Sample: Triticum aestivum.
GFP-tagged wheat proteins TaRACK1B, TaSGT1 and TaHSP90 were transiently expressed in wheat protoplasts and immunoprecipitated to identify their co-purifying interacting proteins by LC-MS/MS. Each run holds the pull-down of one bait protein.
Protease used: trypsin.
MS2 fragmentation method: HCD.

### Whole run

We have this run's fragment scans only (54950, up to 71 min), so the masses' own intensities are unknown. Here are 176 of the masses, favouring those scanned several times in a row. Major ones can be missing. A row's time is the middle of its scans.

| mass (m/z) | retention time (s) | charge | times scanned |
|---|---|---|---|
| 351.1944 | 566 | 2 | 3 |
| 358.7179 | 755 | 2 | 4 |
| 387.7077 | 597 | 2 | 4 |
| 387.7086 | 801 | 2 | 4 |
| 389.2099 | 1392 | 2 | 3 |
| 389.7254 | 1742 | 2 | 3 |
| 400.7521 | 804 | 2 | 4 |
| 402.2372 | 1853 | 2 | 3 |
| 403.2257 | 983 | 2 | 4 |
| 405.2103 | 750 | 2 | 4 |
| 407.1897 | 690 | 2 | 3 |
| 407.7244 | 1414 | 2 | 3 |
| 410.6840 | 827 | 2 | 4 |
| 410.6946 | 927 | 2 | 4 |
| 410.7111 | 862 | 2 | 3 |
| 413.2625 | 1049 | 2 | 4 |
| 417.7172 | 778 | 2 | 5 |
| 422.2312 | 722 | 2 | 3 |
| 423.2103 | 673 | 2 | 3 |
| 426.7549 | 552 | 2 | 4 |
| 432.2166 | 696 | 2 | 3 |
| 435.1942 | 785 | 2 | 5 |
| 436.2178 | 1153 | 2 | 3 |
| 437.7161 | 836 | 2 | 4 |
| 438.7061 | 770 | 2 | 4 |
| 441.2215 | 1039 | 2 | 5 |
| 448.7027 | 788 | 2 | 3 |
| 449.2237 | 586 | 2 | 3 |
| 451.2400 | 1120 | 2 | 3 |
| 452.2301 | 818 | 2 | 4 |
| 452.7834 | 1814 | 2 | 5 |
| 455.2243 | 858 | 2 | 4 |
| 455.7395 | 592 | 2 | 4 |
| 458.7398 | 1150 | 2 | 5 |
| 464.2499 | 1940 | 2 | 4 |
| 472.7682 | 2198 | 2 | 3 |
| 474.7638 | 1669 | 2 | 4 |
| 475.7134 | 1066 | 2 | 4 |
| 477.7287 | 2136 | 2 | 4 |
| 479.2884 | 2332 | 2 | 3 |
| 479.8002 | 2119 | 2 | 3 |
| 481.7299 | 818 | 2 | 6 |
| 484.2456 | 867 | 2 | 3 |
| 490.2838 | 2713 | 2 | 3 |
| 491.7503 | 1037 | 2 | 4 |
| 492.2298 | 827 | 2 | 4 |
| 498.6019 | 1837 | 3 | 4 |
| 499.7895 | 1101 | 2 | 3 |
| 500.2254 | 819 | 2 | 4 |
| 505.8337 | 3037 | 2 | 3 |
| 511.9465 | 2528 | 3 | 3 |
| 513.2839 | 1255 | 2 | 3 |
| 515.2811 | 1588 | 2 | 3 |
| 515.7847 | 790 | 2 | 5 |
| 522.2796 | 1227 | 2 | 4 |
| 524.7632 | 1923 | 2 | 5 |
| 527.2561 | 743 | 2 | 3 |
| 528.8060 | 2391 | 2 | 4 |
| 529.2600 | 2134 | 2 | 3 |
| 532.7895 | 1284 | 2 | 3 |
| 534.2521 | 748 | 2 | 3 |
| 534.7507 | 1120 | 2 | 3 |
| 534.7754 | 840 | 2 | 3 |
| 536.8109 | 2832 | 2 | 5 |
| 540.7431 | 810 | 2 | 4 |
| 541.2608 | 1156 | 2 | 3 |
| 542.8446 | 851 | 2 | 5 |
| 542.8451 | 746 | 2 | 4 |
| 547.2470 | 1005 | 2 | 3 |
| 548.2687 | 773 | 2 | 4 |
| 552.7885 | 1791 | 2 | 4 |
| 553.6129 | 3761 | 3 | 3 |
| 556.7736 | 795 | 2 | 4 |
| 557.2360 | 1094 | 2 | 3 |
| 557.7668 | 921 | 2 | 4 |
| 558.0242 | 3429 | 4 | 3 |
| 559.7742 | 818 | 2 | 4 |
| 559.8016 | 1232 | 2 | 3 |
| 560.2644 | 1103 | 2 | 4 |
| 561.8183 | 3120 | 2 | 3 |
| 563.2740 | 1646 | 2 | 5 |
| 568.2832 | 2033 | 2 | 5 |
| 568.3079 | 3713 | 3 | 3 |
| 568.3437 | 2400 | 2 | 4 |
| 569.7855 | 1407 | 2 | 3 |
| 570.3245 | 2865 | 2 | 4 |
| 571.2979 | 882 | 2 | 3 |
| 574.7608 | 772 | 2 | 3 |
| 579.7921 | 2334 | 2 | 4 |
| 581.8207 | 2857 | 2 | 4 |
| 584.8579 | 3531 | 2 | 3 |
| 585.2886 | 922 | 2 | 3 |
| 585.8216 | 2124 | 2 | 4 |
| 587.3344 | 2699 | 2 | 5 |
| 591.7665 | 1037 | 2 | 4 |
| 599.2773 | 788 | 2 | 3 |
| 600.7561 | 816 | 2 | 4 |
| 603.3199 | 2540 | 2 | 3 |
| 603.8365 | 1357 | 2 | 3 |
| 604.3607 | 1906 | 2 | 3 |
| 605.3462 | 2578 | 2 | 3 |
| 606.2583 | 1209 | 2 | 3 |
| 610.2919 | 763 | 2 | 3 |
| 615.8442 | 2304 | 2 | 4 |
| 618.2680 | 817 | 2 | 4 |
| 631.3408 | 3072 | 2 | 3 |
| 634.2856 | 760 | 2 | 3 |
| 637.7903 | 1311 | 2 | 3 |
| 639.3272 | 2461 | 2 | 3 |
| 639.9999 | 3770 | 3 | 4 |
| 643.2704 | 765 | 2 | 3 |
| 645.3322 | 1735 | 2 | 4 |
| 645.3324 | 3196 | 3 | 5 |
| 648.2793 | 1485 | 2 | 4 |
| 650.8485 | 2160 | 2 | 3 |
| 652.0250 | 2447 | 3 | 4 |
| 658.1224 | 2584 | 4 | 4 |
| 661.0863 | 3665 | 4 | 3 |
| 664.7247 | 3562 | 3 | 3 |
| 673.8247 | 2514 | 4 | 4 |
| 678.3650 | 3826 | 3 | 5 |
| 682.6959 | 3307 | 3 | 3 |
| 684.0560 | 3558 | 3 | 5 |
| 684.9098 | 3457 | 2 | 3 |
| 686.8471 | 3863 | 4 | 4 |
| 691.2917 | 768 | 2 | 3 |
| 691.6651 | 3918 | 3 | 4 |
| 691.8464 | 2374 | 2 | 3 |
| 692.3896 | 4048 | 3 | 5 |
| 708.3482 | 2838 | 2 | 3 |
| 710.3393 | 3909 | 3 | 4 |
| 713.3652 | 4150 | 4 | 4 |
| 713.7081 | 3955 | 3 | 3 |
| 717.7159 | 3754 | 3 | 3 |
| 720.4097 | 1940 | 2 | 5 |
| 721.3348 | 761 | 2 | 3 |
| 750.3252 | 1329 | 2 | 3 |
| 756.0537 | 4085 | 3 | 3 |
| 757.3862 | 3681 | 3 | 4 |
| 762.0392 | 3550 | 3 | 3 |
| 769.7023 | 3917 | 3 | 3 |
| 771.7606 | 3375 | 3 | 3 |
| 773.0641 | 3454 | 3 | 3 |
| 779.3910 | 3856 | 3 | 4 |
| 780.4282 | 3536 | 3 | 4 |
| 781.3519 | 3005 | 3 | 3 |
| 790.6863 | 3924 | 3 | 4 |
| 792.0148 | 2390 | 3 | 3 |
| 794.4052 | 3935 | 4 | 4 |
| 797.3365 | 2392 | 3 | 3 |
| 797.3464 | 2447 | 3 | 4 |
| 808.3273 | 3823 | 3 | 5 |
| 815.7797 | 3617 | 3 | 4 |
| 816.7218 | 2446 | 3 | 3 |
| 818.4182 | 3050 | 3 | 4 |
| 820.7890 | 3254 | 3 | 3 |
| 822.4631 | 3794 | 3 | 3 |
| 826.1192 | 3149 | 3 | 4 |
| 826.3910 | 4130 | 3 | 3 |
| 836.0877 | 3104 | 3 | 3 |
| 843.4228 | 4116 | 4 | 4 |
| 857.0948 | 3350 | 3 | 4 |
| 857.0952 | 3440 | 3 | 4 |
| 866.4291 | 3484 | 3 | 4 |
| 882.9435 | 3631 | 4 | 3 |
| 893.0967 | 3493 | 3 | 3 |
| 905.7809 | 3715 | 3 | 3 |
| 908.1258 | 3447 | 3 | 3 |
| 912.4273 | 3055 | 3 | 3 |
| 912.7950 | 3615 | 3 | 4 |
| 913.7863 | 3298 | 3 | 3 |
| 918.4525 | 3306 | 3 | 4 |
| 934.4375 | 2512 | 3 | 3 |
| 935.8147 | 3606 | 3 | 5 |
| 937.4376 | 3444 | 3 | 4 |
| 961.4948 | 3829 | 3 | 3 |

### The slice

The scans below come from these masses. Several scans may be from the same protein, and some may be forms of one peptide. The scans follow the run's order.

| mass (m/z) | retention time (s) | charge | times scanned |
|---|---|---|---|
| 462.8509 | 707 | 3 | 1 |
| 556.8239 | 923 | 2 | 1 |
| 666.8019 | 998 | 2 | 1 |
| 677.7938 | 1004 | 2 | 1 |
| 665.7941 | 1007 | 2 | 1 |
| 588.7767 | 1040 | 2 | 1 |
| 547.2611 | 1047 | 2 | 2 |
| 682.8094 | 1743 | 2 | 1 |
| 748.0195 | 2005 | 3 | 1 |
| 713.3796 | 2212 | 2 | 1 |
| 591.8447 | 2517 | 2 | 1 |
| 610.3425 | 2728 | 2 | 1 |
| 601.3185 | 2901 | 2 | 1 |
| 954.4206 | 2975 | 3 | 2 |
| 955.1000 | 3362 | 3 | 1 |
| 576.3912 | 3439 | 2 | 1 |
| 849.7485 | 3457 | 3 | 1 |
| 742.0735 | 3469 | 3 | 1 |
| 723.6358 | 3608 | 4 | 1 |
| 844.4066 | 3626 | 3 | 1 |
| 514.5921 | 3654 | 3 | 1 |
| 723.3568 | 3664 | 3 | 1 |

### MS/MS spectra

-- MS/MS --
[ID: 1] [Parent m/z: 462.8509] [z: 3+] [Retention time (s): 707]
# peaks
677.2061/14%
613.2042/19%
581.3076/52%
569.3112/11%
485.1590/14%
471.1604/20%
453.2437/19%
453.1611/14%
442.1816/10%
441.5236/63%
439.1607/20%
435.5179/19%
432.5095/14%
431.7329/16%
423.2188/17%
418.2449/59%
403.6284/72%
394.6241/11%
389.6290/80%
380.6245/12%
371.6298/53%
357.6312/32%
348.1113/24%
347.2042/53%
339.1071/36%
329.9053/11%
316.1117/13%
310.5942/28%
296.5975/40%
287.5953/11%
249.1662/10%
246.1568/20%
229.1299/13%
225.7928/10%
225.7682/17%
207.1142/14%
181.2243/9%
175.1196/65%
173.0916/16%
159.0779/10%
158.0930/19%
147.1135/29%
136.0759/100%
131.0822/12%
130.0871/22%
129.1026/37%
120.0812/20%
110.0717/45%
Annotation: 175.1196 (y1 +R), 246.1568 (y2 +A), 347.2042 (y3 +T), 418.2449 (y4 +A), 581.3076 (y5 +Y), 310.5942 (b5^2+), 677.2061 (b6 +G), 339.1071 (b6^2+), 403.6284 (b7^2+ +E), 485.1590 (b8^2+ +Y), 158.0930 (y1-NH3), 229.1299 (y2-NH3), 613.2042 (b6-CH4SO), 394.6241 (b7-H2O^2+), 441.5236 (prec-CH4SO^3+), 173.0916 (internal AT), 110.0717 (immonium H), 136.0759 (immonium Y)
Proposed peptide: M(ox)AHPEGEYATAR, carrying a calcium ion in place of two protons (+37.947 Da) at an undetermined site
ID confidence: 80%
Lower-ranked matches: MAHP(ox)EGEYATAR, carrying a calcium ion in place of two protons (+37.947 Da) at an undetermined site (confidence 5%)

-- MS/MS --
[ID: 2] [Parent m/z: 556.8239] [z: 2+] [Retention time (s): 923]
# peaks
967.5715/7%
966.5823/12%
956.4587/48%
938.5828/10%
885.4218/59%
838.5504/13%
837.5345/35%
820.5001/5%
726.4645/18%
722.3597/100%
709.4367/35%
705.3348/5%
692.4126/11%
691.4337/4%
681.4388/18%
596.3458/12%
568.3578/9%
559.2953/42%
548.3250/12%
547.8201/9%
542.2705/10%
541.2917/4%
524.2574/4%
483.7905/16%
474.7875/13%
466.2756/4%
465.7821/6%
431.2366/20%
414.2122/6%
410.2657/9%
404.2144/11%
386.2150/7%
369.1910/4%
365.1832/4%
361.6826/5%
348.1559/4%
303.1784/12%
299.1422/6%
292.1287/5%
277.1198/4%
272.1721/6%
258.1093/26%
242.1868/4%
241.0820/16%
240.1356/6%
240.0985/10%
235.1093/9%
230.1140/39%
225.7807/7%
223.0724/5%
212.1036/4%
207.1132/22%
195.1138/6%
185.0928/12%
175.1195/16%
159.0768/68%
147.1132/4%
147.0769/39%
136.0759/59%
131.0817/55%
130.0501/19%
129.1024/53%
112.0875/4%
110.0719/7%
Annotation: 147.0769 (y1 +Q), 404.2144 (y3 +KE), 230.1140 (b2 +QT), 386.2150 (b3 +R), 709.4367 (b6 +PIL), 837.5345 (b7 +K), 966.5823 (b8 +E), 483.7905 (b8^2+), 130.0501 (y1-NH3), 258.1093 (y2-H2O), 212.1036 (b2-H2O), 369.1910 (b3-NH3), 692.4126 (b6-NH3), 820.5001 (b7-NH3), 410.2657 (b7-H2O^2+), 474.7875 (b8-H2O^2+), 681.4388 (a6), 938.5828 (a8), 547.8201 (prec-H2O^2+), 112.0875 (immonium R-NH3), 548.3250 (prec-H2O^2+ isotope)
Proposed peptide: QTRPILKEQ
ID confidence: 99%
Protein: Keratin, type I cytoskeletal 16 (KRT16, P08779, Homo sapiens) (or a close relative), a common contaminant

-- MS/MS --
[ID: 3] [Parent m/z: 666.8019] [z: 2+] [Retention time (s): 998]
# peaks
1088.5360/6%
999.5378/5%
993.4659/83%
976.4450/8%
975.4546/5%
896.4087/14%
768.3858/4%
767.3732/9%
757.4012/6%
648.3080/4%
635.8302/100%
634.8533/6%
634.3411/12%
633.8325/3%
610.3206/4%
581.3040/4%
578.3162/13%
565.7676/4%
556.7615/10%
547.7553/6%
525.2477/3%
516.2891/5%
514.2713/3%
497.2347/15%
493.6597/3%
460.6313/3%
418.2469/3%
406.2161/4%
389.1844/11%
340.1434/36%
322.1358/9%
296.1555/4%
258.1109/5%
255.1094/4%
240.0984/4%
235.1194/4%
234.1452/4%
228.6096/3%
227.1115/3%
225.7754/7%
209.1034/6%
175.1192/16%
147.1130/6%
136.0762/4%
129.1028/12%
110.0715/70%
Annotation: 175.1192 (y1 +R), 418.2469 (y4 +ATA), 581.3040 (y5 +Y), 767.3732 (y7 +GE), 896.4087 (y8 +E), 993.4659 (y9 +P), 497.2347 (y9^2+), 565.7676 (y10^2+ +H), 340.1434 (b3 +MAH), 975.4546 (y9-H2O), 976.4450 (y9-NH3), 556.7615 (y10-H2O^2+), 322.1358 (b3-H2O), 209.1034 (internal AH), 235.1194 (internal HP), 110.0715 (immonium H), 136.0762 (immonium Y)
Proposed peptide: MAHPEGEYATAR
ID confidence: 99%

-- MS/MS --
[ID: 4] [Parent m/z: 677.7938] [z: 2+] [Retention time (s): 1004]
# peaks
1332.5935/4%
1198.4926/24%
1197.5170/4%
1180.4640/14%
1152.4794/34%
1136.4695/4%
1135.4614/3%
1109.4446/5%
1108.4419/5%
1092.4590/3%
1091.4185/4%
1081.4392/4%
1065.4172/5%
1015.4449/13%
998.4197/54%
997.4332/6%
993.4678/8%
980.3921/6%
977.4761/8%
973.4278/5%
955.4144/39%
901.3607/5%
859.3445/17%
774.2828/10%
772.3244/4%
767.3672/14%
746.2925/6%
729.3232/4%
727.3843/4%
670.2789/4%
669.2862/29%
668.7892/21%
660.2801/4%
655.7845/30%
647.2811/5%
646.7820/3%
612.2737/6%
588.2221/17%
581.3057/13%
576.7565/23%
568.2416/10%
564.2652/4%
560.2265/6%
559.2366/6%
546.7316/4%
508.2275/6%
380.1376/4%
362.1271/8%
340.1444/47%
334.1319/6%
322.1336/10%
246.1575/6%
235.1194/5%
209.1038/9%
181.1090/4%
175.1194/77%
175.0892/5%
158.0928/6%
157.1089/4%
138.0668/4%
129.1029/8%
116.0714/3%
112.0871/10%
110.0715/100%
Against scan 3, this peptide measures about 21.98 Da heavier. Recurring here: that scan's b3, y1, y5 and y7. Shifted by that mass, divided by the ion's charge: that scan's y9 to 1015.4449, y9^2+ to 508.2275, y10^2+ to 576.7565.
Annotation: 175.1194 (y1 +R), 246.1575 (y2 +A), 581.3057 (y5 +YAT), 767.3672 (y7 +GE), 1015.4449 (y9 +PE(na)), 508.2275 (y9^2+), 576.7565 (y10^2+ +H), 612.2737 (y11^2+ +A), 340.1444 (b3 +MAH), 588.2221 (b5 +PE(na)), 774.2828 (b7 +GE), 1109.4446 (b10 +YAT), 1180.4640 (b11 +A), 157.1089 (y1-H2O), 158.0928 (y1-NH3), 901.3607 (y8-NH3), 997.4332 (y9-H2O), 998.4197 (y9-NH3), 568.2416 (y10-NH3^2+), 322.1336 (b3-H2O), 1091.4185 (b10-H2O), 175.0892 (a2), 560.2265 (a5), 746.2925 (a7), 1081.4392 (a10), 1152.4794 (a11), 668.7892 (prec-H2O^2+), 669.2862 (prec-NH3^2+), 181.1090 (internal AH-CO), 209.1038 (internal AH), 235.1194 (internal HP), 110.0715 (immonium H), 112.0871 (immonium R-NH3)
Proposed peptide: MAHPEGEYATAR + a sodium ion in place of a proton (+21.982 Da) (site open)
ID confidence: 90%

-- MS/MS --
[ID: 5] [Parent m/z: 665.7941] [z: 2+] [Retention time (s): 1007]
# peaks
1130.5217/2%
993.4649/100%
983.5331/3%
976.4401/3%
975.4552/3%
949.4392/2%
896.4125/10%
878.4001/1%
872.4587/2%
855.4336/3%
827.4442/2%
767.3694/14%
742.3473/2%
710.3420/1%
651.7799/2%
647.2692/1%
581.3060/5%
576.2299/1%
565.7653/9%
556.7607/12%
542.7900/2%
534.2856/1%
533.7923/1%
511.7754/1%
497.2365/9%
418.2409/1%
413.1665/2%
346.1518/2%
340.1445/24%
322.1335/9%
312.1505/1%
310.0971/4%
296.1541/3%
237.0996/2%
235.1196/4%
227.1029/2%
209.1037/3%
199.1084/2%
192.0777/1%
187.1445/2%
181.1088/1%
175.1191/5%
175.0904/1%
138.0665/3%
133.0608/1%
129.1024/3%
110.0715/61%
Annotation: none
Proposed peptide: unidentified

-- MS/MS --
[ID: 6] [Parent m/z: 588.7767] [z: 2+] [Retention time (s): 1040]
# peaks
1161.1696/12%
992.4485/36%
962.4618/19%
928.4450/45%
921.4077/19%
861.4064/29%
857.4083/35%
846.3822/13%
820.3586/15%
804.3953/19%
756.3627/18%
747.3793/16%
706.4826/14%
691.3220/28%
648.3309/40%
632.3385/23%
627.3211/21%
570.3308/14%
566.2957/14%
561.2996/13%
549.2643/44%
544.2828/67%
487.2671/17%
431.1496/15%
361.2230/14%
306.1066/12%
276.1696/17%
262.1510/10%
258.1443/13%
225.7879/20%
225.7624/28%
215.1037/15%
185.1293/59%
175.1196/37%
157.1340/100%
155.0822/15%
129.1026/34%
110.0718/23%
Annotation: 175.1196 (y1 +R), 262.1510 (y2 +S), 361.2230 (y3 +V), 561.2996 (y5 +AE), 632.3385 (y6 +A), 804.3953 (y8 +GD), 861.4064 (y9 +G), 962.4618 (y10 +T), 215.1037 (b2 +VD), 544.2828 (y5-NH3)
Proposed peptide: VDTGGDAAEVSR
ID confidence: 99%
Protein: starch synthase (B0FLF1)

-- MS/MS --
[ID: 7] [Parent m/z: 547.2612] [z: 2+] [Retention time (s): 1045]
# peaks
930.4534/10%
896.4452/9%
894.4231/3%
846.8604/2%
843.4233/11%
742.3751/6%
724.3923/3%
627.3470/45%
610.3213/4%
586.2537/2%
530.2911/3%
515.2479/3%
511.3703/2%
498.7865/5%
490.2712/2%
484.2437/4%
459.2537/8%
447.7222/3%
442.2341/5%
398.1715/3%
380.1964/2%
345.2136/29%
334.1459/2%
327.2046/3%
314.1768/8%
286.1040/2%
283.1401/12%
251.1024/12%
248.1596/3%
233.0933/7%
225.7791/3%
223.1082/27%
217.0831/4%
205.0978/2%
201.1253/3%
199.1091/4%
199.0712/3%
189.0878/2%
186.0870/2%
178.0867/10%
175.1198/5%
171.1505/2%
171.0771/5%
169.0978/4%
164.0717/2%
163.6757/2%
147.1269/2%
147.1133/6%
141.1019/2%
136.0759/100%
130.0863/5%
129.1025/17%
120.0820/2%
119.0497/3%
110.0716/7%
Annotation: 147.1133 (y1 +K), 248.1596 (y2 +T), 345.2136 (y3 +P), 459.2537 (y4 +N), 530.2911 (y5 +A), 627.3470 (y6 +P), 314.1768 (y6^2+), 742.3751 (y7 +D), 843.4233 (y8 +T), 930.4534 (y9 +S), 251.1024 (b2 +YS), 129.1025 (y1-H2O), 130.0863 (y1-NH3), 327.2046 (y3-H2O), 442.2341 (y4-NH3), 610.3213 (y6-NH3), 233.0933 (b2-H2O), 223.1082 (a2), 141.1019 (internal PA-CO), 169.0978 (internal PA), 171.0771 (internal ST-H2O), 186.0870 (internal AN), 189.0878 (internal ST), 199.0712 (internal TD-H2O), 199.1091 (internal PT), 217.0831 (internal TD), 283.1401 (internal PAN), 136.0759 (immonium Y)
Proposed peptide: YSTDPANPTK
ID confidence: 99%
Protein: a variant or close relative of Uncharacterized protein (CFC21_102597, A0A9R1M5S8)

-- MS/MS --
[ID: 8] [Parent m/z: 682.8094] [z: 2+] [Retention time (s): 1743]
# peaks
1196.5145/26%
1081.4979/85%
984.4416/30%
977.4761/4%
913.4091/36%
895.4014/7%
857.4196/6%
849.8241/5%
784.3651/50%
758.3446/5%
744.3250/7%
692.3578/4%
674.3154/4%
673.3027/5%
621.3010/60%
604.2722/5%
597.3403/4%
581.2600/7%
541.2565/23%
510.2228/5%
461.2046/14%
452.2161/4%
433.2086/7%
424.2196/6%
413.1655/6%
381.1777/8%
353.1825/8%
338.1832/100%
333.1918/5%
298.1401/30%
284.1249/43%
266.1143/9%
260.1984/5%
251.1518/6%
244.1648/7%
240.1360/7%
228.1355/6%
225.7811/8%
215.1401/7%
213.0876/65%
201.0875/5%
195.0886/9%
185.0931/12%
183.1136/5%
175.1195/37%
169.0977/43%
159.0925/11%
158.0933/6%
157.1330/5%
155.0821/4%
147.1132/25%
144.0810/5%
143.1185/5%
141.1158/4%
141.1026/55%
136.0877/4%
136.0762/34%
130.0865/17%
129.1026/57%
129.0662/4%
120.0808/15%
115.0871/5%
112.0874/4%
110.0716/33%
Annotation: 175.1195 (y1 +R), 338.1832 (y2 +Y), 621.3010 (y5 +PAD), 784.3651 (y6 +Y), 913.4091 (y7 +E), 984.4416 (y8 +A), 1081.4979 (y9 +P), 541.2565 (y9^2+), 1196.5145 (y10 +D), 169.0977 (b2 +AP), 284.1249 (b3 +D), 381.1777 (b4 +P), 452.2161 (b5 +A), 581.2600 (b6 +E), 744.3250 (b7 +Y), 158.0933 (y1-NH3), 604.2722 (y5-NH3), 895.4014 (y7-H2O), 266.1143 (b3-H2O), 141.1026 (a2), 353.1825 (a4), 424.2196 (a5), 185.0931 (internal PD-CO), 201.0875 (internal AE), 213.0876 (internal PD), 298.1401 (internal PAE), 413.1655 (internal DPAE), 461.2046 (internal PAEY), 510.2228 (internal PDPAE), 112.0874 (immonium R-NH3), 136.0762 (immonium Y)
Proposed peptide: APDPAEYPADYR
ID confidence: 99%
Protein: Glycosyltransferase (CFC21_009592, A0A9R1ITU9)

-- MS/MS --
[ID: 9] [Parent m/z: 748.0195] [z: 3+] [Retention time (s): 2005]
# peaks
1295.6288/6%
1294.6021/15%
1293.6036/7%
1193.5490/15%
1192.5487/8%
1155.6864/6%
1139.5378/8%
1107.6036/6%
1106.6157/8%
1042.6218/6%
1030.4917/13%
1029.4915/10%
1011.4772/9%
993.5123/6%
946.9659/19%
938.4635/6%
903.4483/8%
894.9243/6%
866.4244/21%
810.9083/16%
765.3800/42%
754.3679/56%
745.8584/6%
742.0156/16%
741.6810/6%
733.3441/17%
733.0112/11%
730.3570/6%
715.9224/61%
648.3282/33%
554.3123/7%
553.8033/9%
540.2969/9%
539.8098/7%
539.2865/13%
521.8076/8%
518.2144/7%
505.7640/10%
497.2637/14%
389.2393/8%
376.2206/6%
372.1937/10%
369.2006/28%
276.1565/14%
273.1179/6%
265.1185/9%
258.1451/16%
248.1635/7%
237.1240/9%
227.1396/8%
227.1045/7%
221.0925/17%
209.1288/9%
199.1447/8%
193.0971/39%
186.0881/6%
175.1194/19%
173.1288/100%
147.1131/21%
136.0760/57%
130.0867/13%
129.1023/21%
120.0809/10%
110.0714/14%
Annotation: 175.1194 (y1 +R), 369.2006 (y3 +HG), 505.7640 (y8^2+), 648.3282 (y11^2+ +GLD), 754.3679 (y13^2+ +PD), 810.9083 (y14^2+ +L), 903.4483 (y16^2+ +GQ), 946.9659 (y17^2+ +S), 221.0925 (b2 +GY), 745.8584 (y13-NH3^2+), 866.4244 (y15-NH3^2+), 193.0971 (a2), 742.0156 (prec-H2O^3+), 273.1179 (internal SGQ), 110.0714 (immonium H), 136.0760 (immonium Y)
Proposed peptide: GYESGQLPDGLDEQIRDHGR
ID confidence: 90%
Protein: Glycosyltransferase (CFC21_009592, A0A9R1ITU9)

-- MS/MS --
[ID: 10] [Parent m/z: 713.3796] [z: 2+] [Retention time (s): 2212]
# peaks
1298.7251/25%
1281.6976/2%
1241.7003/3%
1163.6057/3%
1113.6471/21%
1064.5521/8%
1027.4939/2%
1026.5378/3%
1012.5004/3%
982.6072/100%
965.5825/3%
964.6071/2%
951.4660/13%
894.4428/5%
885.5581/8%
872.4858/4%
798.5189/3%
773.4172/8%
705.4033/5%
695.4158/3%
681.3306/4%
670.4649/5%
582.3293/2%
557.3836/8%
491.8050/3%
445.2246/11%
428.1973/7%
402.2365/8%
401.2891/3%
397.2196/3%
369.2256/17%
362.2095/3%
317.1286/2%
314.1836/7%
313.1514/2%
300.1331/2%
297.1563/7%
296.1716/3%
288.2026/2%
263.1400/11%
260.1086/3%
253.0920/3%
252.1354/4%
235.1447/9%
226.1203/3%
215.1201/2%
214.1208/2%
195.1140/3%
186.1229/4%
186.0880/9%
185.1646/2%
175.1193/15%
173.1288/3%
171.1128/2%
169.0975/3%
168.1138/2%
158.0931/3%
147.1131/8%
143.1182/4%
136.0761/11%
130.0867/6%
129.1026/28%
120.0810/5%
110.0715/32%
Annotation: 175.1193 (y1 +R), 681.3306 (y7), 894.4428 (y10 +GGV), 951.4660 (y11 +G), 1064.5521 (y12 +L), 1163.6057 (y13 +V), 263.1400 (b2 +YV), 362.2095 (b3 +V), 158.0931 (y1-NH3), 235.1447 (a2), 136.0761 (immonium Y)
Proposed peptide: YVVLGGGVSGGYAAR
ID confidence: 90%
Protein: monodehydroascorbate reductase (NADH) (A0A3B6I1X3)
Apparently also in the isolation window: KGQMPSQIGVLLR (2+), giving 186.1229 (b2), 288.2026 (y2), 314.1836 (b3), 401.2891 (y3), 445.2246 (b4), 670.4649 (y6), 798.5189 (y7), 885.5581 (y8), 982.6072 (y9), 1026.5378 (b10), 1113.6471 (y10), 1241.7003 (y11), 1298.7251 (y12)

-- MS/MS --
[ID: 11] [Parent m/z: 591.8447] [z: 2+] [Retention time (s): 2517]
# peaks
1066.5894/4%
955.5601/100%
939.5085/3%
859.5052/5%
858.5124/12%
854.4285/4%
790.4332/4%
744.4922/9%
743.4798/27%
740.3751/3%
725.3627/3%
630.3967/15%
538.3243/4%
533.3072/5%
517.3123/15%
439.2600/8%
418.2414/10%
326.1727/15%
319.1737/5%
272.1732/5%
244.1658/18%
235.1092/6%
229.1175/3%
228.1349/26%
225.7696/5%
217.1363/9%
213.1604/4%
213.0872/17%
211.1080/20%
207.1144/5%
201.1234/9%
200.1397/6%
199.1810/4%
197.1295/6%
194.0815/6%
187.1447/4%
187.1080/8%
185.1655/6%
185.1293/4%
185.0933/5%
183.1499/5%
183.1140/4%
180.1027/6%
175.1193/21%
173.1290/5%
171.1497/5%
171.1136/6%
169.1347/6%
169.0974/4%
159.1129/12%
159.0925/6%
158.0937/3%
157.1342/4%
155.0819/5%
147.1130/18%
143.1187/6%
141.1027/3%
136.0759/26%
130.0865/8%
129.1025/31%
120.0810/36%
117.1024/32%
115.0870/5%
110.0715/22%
Annotation: 175.1193 (y1 +R), 319.1737 (y3 +GS), 418.2414 (y4 +V), 517.3123 (y5 +V), 630.3967 (y6 +L), 743.4798 (y7 +L), 858.5124 (y8 +D), 955.5601 (y9 +P), 228.1349 (b2 +VQ), 158.0937 (y1-NH3), 1066.5894 (y10-NH3), 533.3072 (y10-H2O^2+), 211.1080 (b2-NH3), 200.1397 (a2), 326.1727 (internal PDL), 439.2600 (internal PDLL), 538.3243 (internal PDLLV)
Proposed peptide: VQPDLLVVGSR
ID confidence: 99%
Protein: UspA domain-containing protein (LOC123137937, A0A341X0W9)

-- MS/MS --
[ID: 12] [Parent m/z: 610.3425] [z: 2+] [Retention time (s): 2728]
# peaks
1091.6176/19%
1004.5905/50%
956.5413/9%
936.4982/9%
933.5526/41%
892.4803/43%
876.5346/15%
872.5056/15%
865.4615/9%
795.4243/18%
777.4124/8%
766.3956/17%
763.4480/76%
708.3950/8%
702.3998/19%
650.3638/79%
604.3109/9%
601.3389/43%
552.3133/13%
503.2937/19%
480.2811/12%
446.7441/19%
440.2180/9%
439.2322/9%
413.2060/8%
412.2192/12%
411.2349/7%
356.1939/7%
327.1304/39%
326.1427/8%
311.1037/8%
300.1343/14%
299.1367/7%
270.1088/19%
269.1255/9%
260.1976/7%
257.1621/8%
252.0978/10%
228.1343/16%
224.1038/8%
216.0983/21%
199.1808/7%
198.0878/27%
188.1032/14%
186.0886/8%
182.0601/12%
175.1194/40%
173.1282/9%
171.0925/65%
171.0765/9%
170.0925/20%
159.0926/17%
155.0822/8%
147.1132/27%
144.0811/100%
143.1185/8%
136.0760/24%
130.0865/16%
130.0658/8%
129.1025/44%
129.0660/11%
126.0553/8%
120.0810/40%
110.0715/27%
Annotation: 175.1194 (y1 +R), 503.2937 (y4 +NTL), 650.3638 (y5 +F), 763.4480 (y6 +I), 876.5346 (y7 +L), 933.5526 (y8 +G), 1004.5905 (y9 +A), 1091.6176 (y10 +S), 216.0983 (b2 +QS), 198.0878 (b2-H2O), 269.1255 (b3-H2O), 270.1088 (b3-NH3), 326.1427 (b4-H2O), 327.1304 (b4-NH3), 439.2322 (b5-H2O), 440.2180 (b5-NH3), 552.3133 (b6-H2O), 188.1032 (a2), 601.3389 (prec-H2O^2+), 129.0660 (internal AG), 120.0810 (immonium F)
Proposed peptide: QSAGLIFNTLR
ID confidence: 99%
Protein: Glycosyltransferase (CFC21_009592, A0A9R1ITU9)

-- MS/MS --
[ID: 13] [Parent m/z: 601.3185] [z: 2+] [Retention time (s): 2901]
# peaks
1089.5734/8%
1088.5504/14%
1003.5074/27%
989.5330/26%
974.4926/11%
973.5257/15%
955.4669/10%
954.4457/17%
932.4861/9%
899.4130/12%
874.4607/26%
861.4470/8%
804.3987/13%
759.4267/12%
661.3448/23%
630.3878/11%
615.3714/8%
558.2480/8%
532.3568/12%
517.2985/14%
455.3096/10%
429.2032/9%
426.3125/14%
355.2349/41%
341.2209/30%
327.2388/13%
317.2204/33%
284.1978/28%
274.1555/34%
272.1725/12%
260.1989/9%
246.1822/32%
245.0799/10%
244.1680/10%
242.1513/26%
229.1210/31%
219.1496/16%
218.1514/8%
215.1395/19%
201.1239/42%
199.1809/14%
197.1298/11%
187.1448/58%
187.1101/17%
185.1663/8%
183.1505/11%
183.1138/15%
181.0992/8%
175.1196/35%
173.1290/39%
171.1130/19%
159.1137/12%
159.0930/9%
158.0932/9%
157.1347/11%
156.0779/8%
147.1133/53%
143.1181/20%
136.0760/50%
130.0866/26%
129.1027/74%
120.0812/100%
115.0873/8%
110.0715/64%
Annotation: 147.1133 (y1 +K), 218.1514 (y2 +A), 317.2204 (y3 +V), 517.2985 (y5 +AE), 630.3878 (y6 +L), 759.4267 (y7 +E), 874.4607 (y8 +D), 973.5257 (y9 +V), 1088.5504 (y10 +D), 229.1210 (b2 +ID), 129.1027 (y1-H2O), 130.0866 (y1-NH3), 201.1239 (a2), 429.2032 (internal DELA)
Proposed peptide: IDVDELAEVAK
ID confidence: 99%
Protein: Thioredoxin domain-containing protein (CFC21_074102, A0A9R1HN12)

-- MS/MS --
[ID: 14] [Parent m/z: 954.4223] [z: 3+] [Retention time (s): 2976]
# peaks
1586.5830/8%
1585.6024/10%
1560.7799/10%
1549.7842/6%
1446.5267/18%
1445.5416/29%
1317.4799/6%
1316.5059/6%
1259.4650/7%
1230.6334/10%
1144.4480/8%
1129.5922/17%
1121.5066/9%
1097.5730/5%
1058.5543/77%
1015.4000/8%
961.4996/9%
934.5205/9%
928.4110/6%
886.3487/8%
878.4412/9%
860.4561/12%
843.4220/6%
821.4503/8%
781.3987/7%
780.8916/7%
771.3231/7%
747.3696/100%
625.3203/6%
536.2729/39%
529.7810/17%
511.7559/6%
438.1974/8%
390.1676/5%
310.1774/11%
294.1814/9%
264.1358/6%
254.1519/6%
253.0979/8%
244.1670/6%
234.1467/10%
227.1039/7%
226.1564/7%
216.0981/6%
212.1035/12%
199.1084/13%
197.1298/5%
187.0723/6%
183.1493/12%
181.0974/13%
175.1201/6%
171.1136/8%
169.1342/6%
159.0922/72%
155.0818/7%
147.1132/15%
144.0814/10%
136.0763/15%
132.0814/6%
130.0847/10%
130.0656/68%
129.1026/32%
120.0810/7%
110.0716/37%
Annotation: 147.1132 (y1 +K), 310.1774 (y2 +Y), 536.2729 (y4 +PE), 747.3696 (y6 +PN), 860.4561 (y7 +I), 961.4996 (y8 +T), 1058.5543 (y9 +P), 529.7810 (y9^2+), 1129.5922 (y10 +A), 1230.6334 (y11 +T), 226.1564 (b2 +KP), 771.3231 (b6), 886.3487 (b7 +D), 1015.4000 (b8 +E), 1144.4480 (b9 +E), 1259.4650 (b10 +D), 1316.5059 (b11 +G), 1445.5416 (b12 +E), 129.1026 (y1-H2O), 130.0847 (y1-NH3), 843.4220 (y7-NH3), 227.1039 (b4-NH3^2+), 171.1136 (internal PT-CO), 181.0974 (internal PT-H2O), 187.0723 (internal GE), 199.1084 (internal PT), 212.1035 (internal PN), 390.1676 (internal PEY), 438.1974 (internal PNPE), 136.0763 (immonium Y), 159.0922 (immonium W)
Proposed peptide: KPEDWDDEEDGEWTAPTIPNPEYK
ID confidence: 99%
Protein: Calreticulin (CAMPLR22A2D_LOCUS5386, A0A9R1J9A2)

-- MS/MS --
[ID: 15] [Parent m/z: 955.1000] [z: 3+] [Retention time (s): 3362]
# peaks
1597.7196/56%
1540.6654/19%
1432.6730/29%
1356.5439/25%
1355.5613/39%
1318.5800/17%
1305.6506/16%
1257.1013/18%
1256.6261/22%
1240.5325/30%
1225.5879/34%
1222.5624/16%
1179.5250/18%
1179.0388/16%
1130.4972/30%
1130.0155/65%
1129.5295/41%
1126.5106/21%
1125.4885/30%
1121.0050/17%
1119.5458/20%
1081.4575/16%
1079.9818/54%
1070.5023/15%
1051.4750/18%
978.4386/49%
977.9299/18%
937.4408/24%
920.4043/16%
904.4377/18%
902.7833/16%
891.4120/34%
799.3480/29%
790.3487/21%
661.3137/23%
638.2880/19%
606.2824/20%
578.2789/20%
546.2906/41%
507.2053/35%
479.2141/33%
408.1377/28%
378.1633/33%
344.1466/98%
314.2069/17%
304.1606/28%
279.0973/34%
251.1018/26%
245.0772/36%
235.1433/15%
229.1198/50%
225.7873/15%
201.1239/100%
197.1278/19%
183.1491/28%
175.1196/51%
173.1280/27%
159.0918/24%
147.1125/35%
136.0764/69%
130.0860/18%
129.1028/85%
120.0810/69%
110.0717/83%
Annotation: 175.1196 (y1 +R), 304.1606 (y2 +E), 546.2906 (y4 +LE), 661.3137 (y5 +D), 790.3487 (y6 +E), 891.4120 (y7 +T), 978.4386 (y8 +S), 1125.4885 (y9 +F), 1240.5325 (y10 +D), 1355.5613 (y11 +D), 1540.6654 (y13 +GK), 1597.7196 (y14 +G), 799.3480 (y14^2+), 920.4043 (y16^2+ +EL), 977.9299 (y17^2+ +D), 1051.4750 (y18^2+ +F), 1079.9818 (y19^2+ +G), 1129.5295 (y20^2+ +V), 1179.0388 (y21^2+ +V), 229.1198 (b2 +VE), 344.1466 (b3 +D), 507.2053 (b4 +Y), 606.2824 (b5 +V), 1121.0050 (y20-NH3^2+), 201.1239 (a2), 479.2141 (a4), 578.2789 (a5), 245.0772 (internal ED), 251.1018 (internal DY-CO), 279.0973 (internal DY), 378.1633 (internal DYV), 408.1377 (internal EDY), 120.0810 (immonium F), 136.0764 (immonium Y)
Proposed peptide: VEDYVVGFDELGGKDDFSTEDLEER
ID confidence: 99%
Protein: Thioredoxin domain-containing protein (CFC21_049117, A0A9R1G2M5)

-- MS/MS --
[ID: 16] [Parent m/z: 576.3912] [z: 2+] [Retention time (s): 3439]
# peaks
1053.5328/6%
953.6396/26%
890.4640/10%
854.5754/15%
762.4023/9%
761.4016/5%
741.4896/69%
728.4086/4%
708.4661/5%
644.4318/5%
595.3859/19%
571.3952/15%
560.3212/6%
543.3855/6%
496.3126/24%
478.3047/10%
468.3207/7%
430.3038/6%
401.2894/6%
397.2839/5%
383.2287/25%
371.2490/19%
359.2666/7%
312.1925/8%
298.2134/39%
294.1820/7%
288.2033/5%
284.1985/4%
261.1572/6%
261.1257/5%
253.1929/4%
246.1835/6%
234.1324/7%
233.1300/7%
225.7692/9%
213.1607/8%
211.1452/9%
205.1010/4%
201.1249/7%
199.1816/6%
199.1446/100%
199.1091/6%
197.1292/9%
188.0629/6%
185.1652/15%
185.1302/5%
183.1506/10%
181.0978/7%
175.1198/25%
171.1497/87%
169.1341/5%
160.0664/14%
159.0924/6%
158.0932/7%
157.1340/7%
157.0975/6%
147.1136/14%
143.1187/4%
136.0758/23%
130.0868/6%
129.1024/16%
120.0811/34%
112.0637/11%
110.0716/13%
Annotation: 147.1136 (y1 +K), 246.1835 (y2 +V), 359.2666 (y3 +L), 430.3038 (y4 +A), 543.3855 (y5 +L), 644.4318 (y6 +T), 741.4896 (y7 +P), 371.2490 (y7^2+), 854.5754 (y8 +L), 953.6396 (y9 +V), 199.1446 (b2 +VV), 298.2134 (b3 +V), 129.1024 (y1-H2O), 130.0868 (y1-NH3), 468.3207 (y9-H2O^2+), 171.1497 (a2), 157.1340 (internal LA-CO), 181.0978 (internal PT-H2O), 183.1506 (internal LP-CO), 185.1302 (internal LA), 185.1652 (internal VL-CO), 199.1091 (internal PT), 211.1452 (internal LP), 213.1607 (internal VL), 284.1985 (internal ALV), 294.1820 (internal LPT-H2O), 312.1925 (internal LPT), 383.2287 (internal PTLA), 397.2839 (internal LALV), 496.3126 (internal PTLAL), 595.3859 (internal PTLALV)
Proposed peptide: VVVLPTLALVK
ID confidence: 99%
Protein: Thioredoxin domain-containing protein (CFC21_049117, A0A9R1G2M5)

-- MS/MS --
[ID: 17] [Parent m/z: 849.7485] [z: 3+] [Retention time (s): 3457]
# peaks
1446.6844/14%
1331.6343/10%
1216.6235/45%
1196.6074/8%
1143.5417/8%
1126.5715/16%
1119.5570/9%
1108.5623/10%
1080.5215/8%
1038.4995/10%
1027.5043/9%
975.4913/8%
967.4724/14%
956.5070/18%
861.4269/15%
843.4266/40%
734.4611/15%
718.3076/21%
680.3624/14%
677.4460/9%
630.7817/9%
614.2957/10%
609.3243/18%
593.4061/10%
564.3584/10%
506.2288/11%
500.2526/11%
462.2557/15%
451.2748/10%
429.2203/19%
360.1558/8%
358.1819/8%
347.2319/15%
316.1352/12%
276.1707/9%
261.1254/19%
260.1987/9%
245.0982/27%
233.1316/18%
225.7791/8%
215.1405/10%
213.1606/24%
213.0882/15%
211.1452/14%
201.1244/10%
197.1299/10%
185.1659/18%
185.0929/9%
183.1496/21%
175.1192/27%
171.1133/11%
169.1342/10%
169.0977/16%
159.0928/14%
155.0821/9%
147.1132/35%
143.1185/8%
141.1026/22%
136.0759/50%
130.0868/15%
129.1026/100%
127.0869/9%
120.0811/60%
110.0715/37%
Annotation: 147.1132 (y1 +K), 260.1987 (y2 +L), 347.2319 (y3 +S), 462.2557 (y4 +D), 609.3243 (y5 +F), 680.3624 (y6 +A), 843.4266 (y7 +Y), 956.5070 (y8 +I), 1119.5570 (y9 +Y), 1216.6235 (y10 +P), 1331.6343 (y11 +D), 1446.6844 (y12 +D), 861.4269 (y14^2+ +FK), 967.4724 (y16^2+ +PD), 169.0977 (b2 +AP), 316.1352 (b3 +M(ox)), 429.2203 (b4 +I), 500.2526 (b5 +A), 614.2957 (b6 +N), 129.1026 (y1-H2O), 130.0868 (y1-NH3), 141.1026 (a2), 185.0929 (internal PD-CO), 201.1244 (internal SL), 213.0882 (internal PD), 233.1316 (internal M(ox)I-CO), 245.0982 (internal PM(ox)), 261.1254 (internal M(ox)I), 276.1707 (internal FK), 358.1819 (internal PM(ox)I), 360.1558 (internal PDF), 506.2288 (internal DFKD), 718.3076 (internal PDFKDD), 120.0811 (immonium F), 136.0759 (immonium Y)
Proposed peptide: APM(ox)IANPDFKDDPYIYAFDSLK
ID confidence: 90%
Protein: Calreticulin (CAMPLR22A2D_LOCUS5386, A0A9R1J9A2)

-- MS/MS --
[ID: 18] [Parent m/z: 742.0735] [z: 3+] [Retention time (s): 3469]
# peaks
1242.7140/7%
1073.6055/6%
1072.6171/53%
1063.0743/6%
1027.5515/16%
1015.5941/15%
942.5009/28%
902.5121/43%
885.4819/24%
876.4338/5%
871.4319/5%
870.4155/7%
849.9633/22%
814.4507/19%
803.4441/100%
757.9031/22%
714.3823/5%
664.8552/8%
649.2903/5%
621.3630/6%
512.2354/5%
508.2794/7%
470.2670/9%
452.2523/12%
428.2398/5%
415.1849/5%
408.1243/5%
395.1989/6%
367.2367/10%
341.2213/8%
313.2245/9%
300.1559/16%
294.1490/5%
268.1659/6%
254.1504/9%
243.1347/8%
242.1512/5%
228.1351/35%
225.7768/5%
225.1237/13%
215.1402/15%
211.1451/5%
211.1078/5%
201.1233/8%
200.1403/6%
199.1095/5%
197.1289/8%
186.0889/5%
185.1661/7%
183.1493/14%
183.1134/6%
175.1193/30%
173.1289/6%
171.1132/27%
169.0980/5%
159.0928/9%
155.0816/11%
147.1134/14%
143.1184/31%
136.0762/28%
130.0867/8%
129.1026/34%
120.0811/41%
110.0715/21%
Annotation: 175.1193 (y1 +R), 664.8552 (y12^2+), 714.3823 (y13^2+ +V), 757.9031 (y14^2+ +S), 814.4507 (y15^2+ +I), 849.9633 (y16^2+ +A), 885.4819 (y17^2+ +A), 942.5009 (y18^2+ +N), 1027.5515 (y20^2+ +GL), 1063.0743 (y21^2+ +A), 171.1132 (b2 +VA), 228.1351 (b3 +G), 341.2213 (b4 +L), 428.2398 (y3-H2O), 870.4155 (y8-NH3), 143.1184 (a2), 200.1403 (a3), 313.2245 (a4), 242.1512 (internal AGL)
Proposed peptide: VAGLNAAISVIQSLPSAADRDR
ID confidence: 99%
Protein: TOG domain-containing protein (CFC21_060321, A0A9R1GSB3)
Apparently also in the isolation window: ELGIGIVPYSPIAR (2+), giving 243.1347 (b2), 300.1559 (b3), 803.4441 (y7), 902.5121 (y8), 1015.5941 (y9), 1072.6171 (y10)

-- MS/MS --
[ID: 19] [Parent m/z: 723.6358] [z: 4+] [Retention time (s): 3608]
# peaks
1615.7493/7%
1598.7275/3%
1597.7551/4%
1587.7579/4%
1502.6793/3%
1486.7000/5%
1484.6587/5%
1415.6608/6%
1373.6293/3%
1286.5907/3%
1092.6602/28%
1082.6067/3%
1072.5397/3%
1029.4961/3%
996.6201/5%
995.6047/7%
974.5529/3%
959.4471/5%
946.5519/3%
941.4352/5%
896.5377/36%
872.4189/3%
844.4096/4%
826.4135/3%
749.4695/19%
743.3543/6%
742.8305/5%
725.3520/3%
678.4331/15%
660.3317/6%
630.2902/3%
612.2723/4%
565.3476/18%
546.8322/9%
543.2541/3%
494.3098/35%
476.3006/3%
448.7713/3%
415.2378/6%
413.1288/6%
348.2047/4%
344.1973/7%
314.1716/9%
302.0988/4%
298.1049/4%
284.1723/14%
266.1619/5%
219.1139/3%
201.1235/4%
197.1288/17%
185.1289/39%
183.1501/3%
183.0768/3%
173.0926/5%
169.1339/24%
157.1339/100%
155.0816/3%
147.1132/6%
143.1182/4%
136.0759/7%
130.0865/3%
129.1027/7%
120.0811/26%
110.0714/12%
Annotation: 147.1132 (y1 +K), 284.1723 (y2 +H), 494.3098 (y4 +PL), 565.3476 (y5 +A), 678.4331 (y6 +L), 749.4695 (y7 +A), 896.5377 (y8 +F), 448.7713 (y8^2+), 995.6047 (y9 +V), 1092.6602 (y10 +P), 546.8322 (y10^2+), 974.5529 (y17^2+), 185.1289 (b2 +AI), 314.1716 (b3 +E), 129.1027 (y1-H2O), 130.0865 (y1-NH3), 266.1619 (y2-H2O), 476.3006 (y4-H2O), 157.1339 (a2), 169.1339 (internal PV-CO), 197.1288 (internal PV), 201.1235 (internal SL), 219.1139 (internal FA), 302.0988 (internal ADD), 344.1973 (internal PVF), 348.2047 (internal PLH), 415.2378 (internal PVFA), 543.2541 (internal RQEE), 110.0714 (immonium H), 120.0811 (immonium F)
Proposed peptide: AIEADDLDTIRQEESLPVFALAPLHK
ID confidence: 99%
Protein: Glycosyltransferase (CFC21_009592, A0A9R1ITU9)

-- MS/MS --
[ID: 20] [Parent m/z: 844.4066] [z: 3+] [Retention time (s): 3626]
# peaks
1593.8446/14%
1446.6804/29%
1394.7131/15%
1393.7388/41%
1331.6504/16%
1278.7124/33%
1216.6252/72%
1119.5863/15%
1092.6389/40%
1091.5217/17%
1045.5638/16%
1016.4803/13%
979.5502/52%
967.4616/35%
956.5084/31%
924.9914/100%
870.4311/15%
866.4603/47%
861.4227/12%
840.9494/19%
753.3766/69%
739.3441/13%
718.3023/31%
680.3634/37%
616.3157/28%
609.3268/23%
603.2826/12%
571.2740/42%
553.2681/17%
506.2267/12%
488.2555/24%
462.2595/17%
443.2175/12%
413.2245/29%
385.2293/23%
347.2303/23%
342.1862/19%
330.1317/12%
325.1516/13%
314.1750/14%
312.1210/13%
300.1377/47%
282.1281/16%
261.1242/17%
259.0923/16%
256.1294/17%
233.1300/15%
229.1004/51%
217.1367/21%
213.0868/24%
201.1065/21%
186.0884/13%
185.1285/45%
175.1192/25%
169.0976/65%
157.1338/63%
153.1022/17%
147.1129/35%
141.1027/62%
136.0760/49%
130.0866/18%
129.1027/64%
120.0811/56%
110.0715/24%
Relative to scan 17, the neutral mass is about 16.03 Da lighter. The peaks in common include that scan's y5, y6, y8, y10, y11, y12, y14^2+ and y16^2+.
Annotation: 147.1129 (y1 +K), 347.2303 (y3 +SL), 462.2595 (y4 +D), 609.3268 (y5 +F), 680.3634 (y6 +A), 956.5084 (y8 +IY), 1119.5863 (y9 +Y), 1216.6252 (y10 +P), 1331.6504 (y11 +D), 1446.6804 (y12 +D), 861.4227 (y14^2+ +FK), 967.4616 (y16^2+ +PD), 169.0976 (b2 +AP), 300.1377 (b3 +M), 413.2245 (b4 +I), 129.1027 (y1-H2O), 130.0866 (y1-NH3), 282.1281 (b3-H2O), 141.1027 (a2), 385.2293 (a4), 342.1862 (internal PMI), 506.2267 (internal DFKD), 603.2826 (internal PDFKD), 718.3023 (internal PDFKDD), 120.0811 (immonium F), 136.0760 (immonium Y)
Proposed peptide: APMIANPDFKDDPYIYAFDSLK
ID confidence: 99%
Protein: Calreticulin (CAMPLR22A2D_LOCUS5386, A0A9R1J9A2)
Apparently also in the isolation window: ALEEAGLPASSIDWLLLHQANQR (3+), giving 175.1192 (y1), 185.1285 (b2), 443.2175 (b4), 488.2555 (y4), 571.2740 (b6), 616.3157 (y5), 753.3766 (y6), 866.4603 (y7), 979.5502 (y8), 1278.7124 (y10), 1393.7388 (y11), 1593.8446 (y13)

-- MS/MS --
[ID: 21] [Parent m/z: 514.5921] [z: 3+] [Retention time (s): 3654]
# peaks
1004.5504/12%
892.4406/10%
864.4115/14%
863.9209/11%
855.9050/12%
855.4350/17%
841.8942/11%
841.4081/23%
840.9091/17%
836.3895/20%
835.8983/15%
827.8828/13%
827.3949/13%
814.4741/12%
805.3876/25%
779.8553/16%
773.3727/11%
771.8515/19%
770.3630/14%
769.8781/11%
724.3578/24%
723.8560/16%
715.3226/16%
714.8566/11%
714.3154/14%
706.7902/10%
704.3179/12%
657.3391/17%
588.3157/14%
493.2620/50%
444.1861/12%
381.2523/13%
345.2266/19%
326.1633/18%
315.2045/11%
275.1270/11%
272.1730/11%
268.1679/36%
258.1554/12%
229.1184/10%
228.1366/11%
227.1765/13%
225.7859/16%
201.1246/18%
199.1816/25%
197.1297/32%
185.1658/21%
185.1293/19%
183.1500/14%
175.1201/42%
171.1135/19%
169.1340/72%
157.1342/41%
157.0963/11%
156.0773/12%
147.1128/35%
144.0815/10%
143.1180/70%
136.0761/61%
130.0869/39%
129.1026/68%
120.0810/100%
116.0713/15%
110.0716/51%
Annotation: none
Proposed peptide: unassigned

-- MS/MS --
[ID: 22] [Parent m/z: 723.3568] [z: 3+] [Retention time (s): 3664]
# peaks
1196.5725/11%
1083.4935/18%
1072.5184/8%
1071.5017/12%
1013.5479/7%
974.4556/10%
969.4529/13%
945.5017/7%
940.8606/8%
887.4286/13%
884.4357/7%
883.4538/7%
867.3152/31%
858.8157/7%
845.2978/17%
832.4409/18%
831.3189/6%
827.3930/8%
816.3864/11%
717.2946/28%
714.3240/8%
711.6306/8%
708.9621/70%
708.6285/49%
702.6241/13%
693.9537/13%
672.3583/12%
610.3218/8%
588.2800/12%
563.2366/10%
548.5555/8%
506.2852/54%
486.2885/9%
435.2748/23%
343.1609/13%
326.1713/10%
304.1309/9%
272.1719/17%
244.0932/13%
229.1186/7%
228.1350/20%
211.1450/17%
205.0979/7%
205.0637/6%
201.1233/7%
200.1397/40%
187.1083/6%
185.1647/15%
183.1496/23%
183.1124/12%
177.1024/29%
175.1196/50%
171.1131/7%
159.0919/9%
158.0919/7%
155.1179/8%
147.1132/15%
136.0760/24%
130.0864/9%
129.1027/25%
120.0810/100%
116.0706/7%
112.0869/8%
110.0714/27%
Annotation: 175.1196 (y1 +R), 272.1719 (y2 +P), 506.2852 (y4 +PH), 969.4529 (y8), 1083.4935 (y9 +N), 1196.5725 (y10 +L), 228.1350 (b2 +NL), 343.1609 (b3 +D), 158.0919 (y1-NH3), 200.1397 (a2), 304.1309 (internal VGM(ox)), 110.0714 (immonium H), 112.0869 (immonium R-NH3), 120.0810 (immonium F)
Proposed peptide: NLDQVVGM(ox)VLNSFNDPHPR
ID confidence: 90%
Protein: TOG domain-containing protein (CFC21_060321, A0A9R1GSB3)

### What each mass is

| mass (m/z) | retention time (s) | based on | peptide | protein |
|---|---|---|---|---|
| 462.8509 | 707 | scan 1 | M(ox)AHPEGEYATAR plus a calcium ion in place of two protons (+37.947 Da), site not determined (site uncertain) | - |
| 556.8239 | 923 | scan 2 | QTRPILKEQ | KRT16 of Homo sapiens (or a close relative), a contaminant |
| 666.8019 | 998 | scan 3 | MAHPEGEYATAR | - |
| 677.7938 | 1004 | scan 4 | MAHPEGEYATAR + a sodium ion in place of a proton (+21.982 Da) (site open) | - |
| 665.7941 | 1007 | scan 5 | unknown | - |
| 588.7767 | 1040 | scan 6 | VDTGGDAAEVSR | starch synthase (B0FLF1) |
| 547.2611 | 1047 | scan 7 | YSTDPANPTK | a variant or close relative of Uncharacterized protein (A0A9R1M5S8) |
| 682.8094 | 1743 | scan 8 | APDPAEYPADYR | Glycosyltransferase (A0A9R1ITU9) |
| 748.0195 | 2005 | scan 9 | GYESGQLPDGLDEQIRDHGR | Glycosyltransferase (A0A9R1ITU9) |
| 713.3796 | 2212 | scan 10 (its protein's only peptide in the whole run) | YVVLGGGVSGGYAAR | monodehydroascorbate reductase (NADH) (A0A3B6I1X3) (rests on one peptide) |
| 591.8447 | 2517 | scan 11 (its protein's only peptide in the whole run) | VQPDLLVVGSR | UspA domain-containing protein (A0A341X0W9) (rests on one peptide) |
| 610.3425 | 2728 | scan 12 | QSAGLIFNTLR | Glycosyltransferase (A0A9R1ITU9) |
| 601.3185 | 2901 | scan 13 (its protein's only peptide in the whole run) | IDVDELAEVAK | Thioredoxin domain-containing protein (A0A9R1HN12) (rests on one peptide) |
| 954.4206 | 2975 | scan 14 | KPEDWDDEEDGEWTAPTIPNPEYK | Calreticulin (A0A9R1J9A2) |
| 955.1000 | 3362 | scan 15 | VEDYVVGFDELGGKDDFSTEDLEER | Thioredoxin domain-containing protein (A0A9R1G2M5) |
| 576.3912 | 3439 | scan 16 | VVVLPTLALVK | Thioredoxin domain-containing protein (A0A9R1G2M5) |
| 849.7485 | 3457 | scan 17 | APM(ox)IANPDFKDDPYIYAFDSLK | Calreticulin (A0A9R1J9A2) |
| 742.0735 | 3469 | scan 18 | VAGLNAAISVIQSLPSAADRDR | TOG domain-containing protein (A0A9R1GSB3) |
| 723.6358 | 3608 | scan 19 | AIEADDLDTIRQEESLPVFALAPLHK | Glycosyltransferase (A0A9R1ITU9) |
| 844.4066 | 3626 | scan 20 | APMIANPDFKDDPYIYAFDSLK | Calreticulin (A0A9R1J9A2) |
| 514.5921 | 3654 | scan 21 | unknown | - |
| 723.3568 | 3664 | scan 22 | NLDQVVGM(ox)VLNSFNDPHPR | TOG domain-containing protein (A0A9R1GSB3) |

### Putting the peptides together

- Scans 8, 9, 12 and 19: 4 peptides of Glycosyltransferase (CFC21_009592, A0A9R1ITU9). These scans cover residues 45-56, 199-235 and 309-328 of its 451 residues.
- Scans 14, 17 and 20: 2 peptides of Calreticulin (CAMPLR22A2D_LOCUS5386, A0A9R1J9A2). These scans cover residues 256-279 and 298-319 of its 415 residues.
- Scans 15 and 16: 2 peptides of Thioredoxin domain-containing protein (CFC21_049117, A0A9R1G2M5). These scans cover residues 133-143 and 147-171 of its 210 residues.
- Scans 18 and 22: 2 peptides of TOG domain-containing protein (CFC21_060321, A0A9R1GSB3). These scans cover residues 200-221 and 412-430 of its 1110 residues.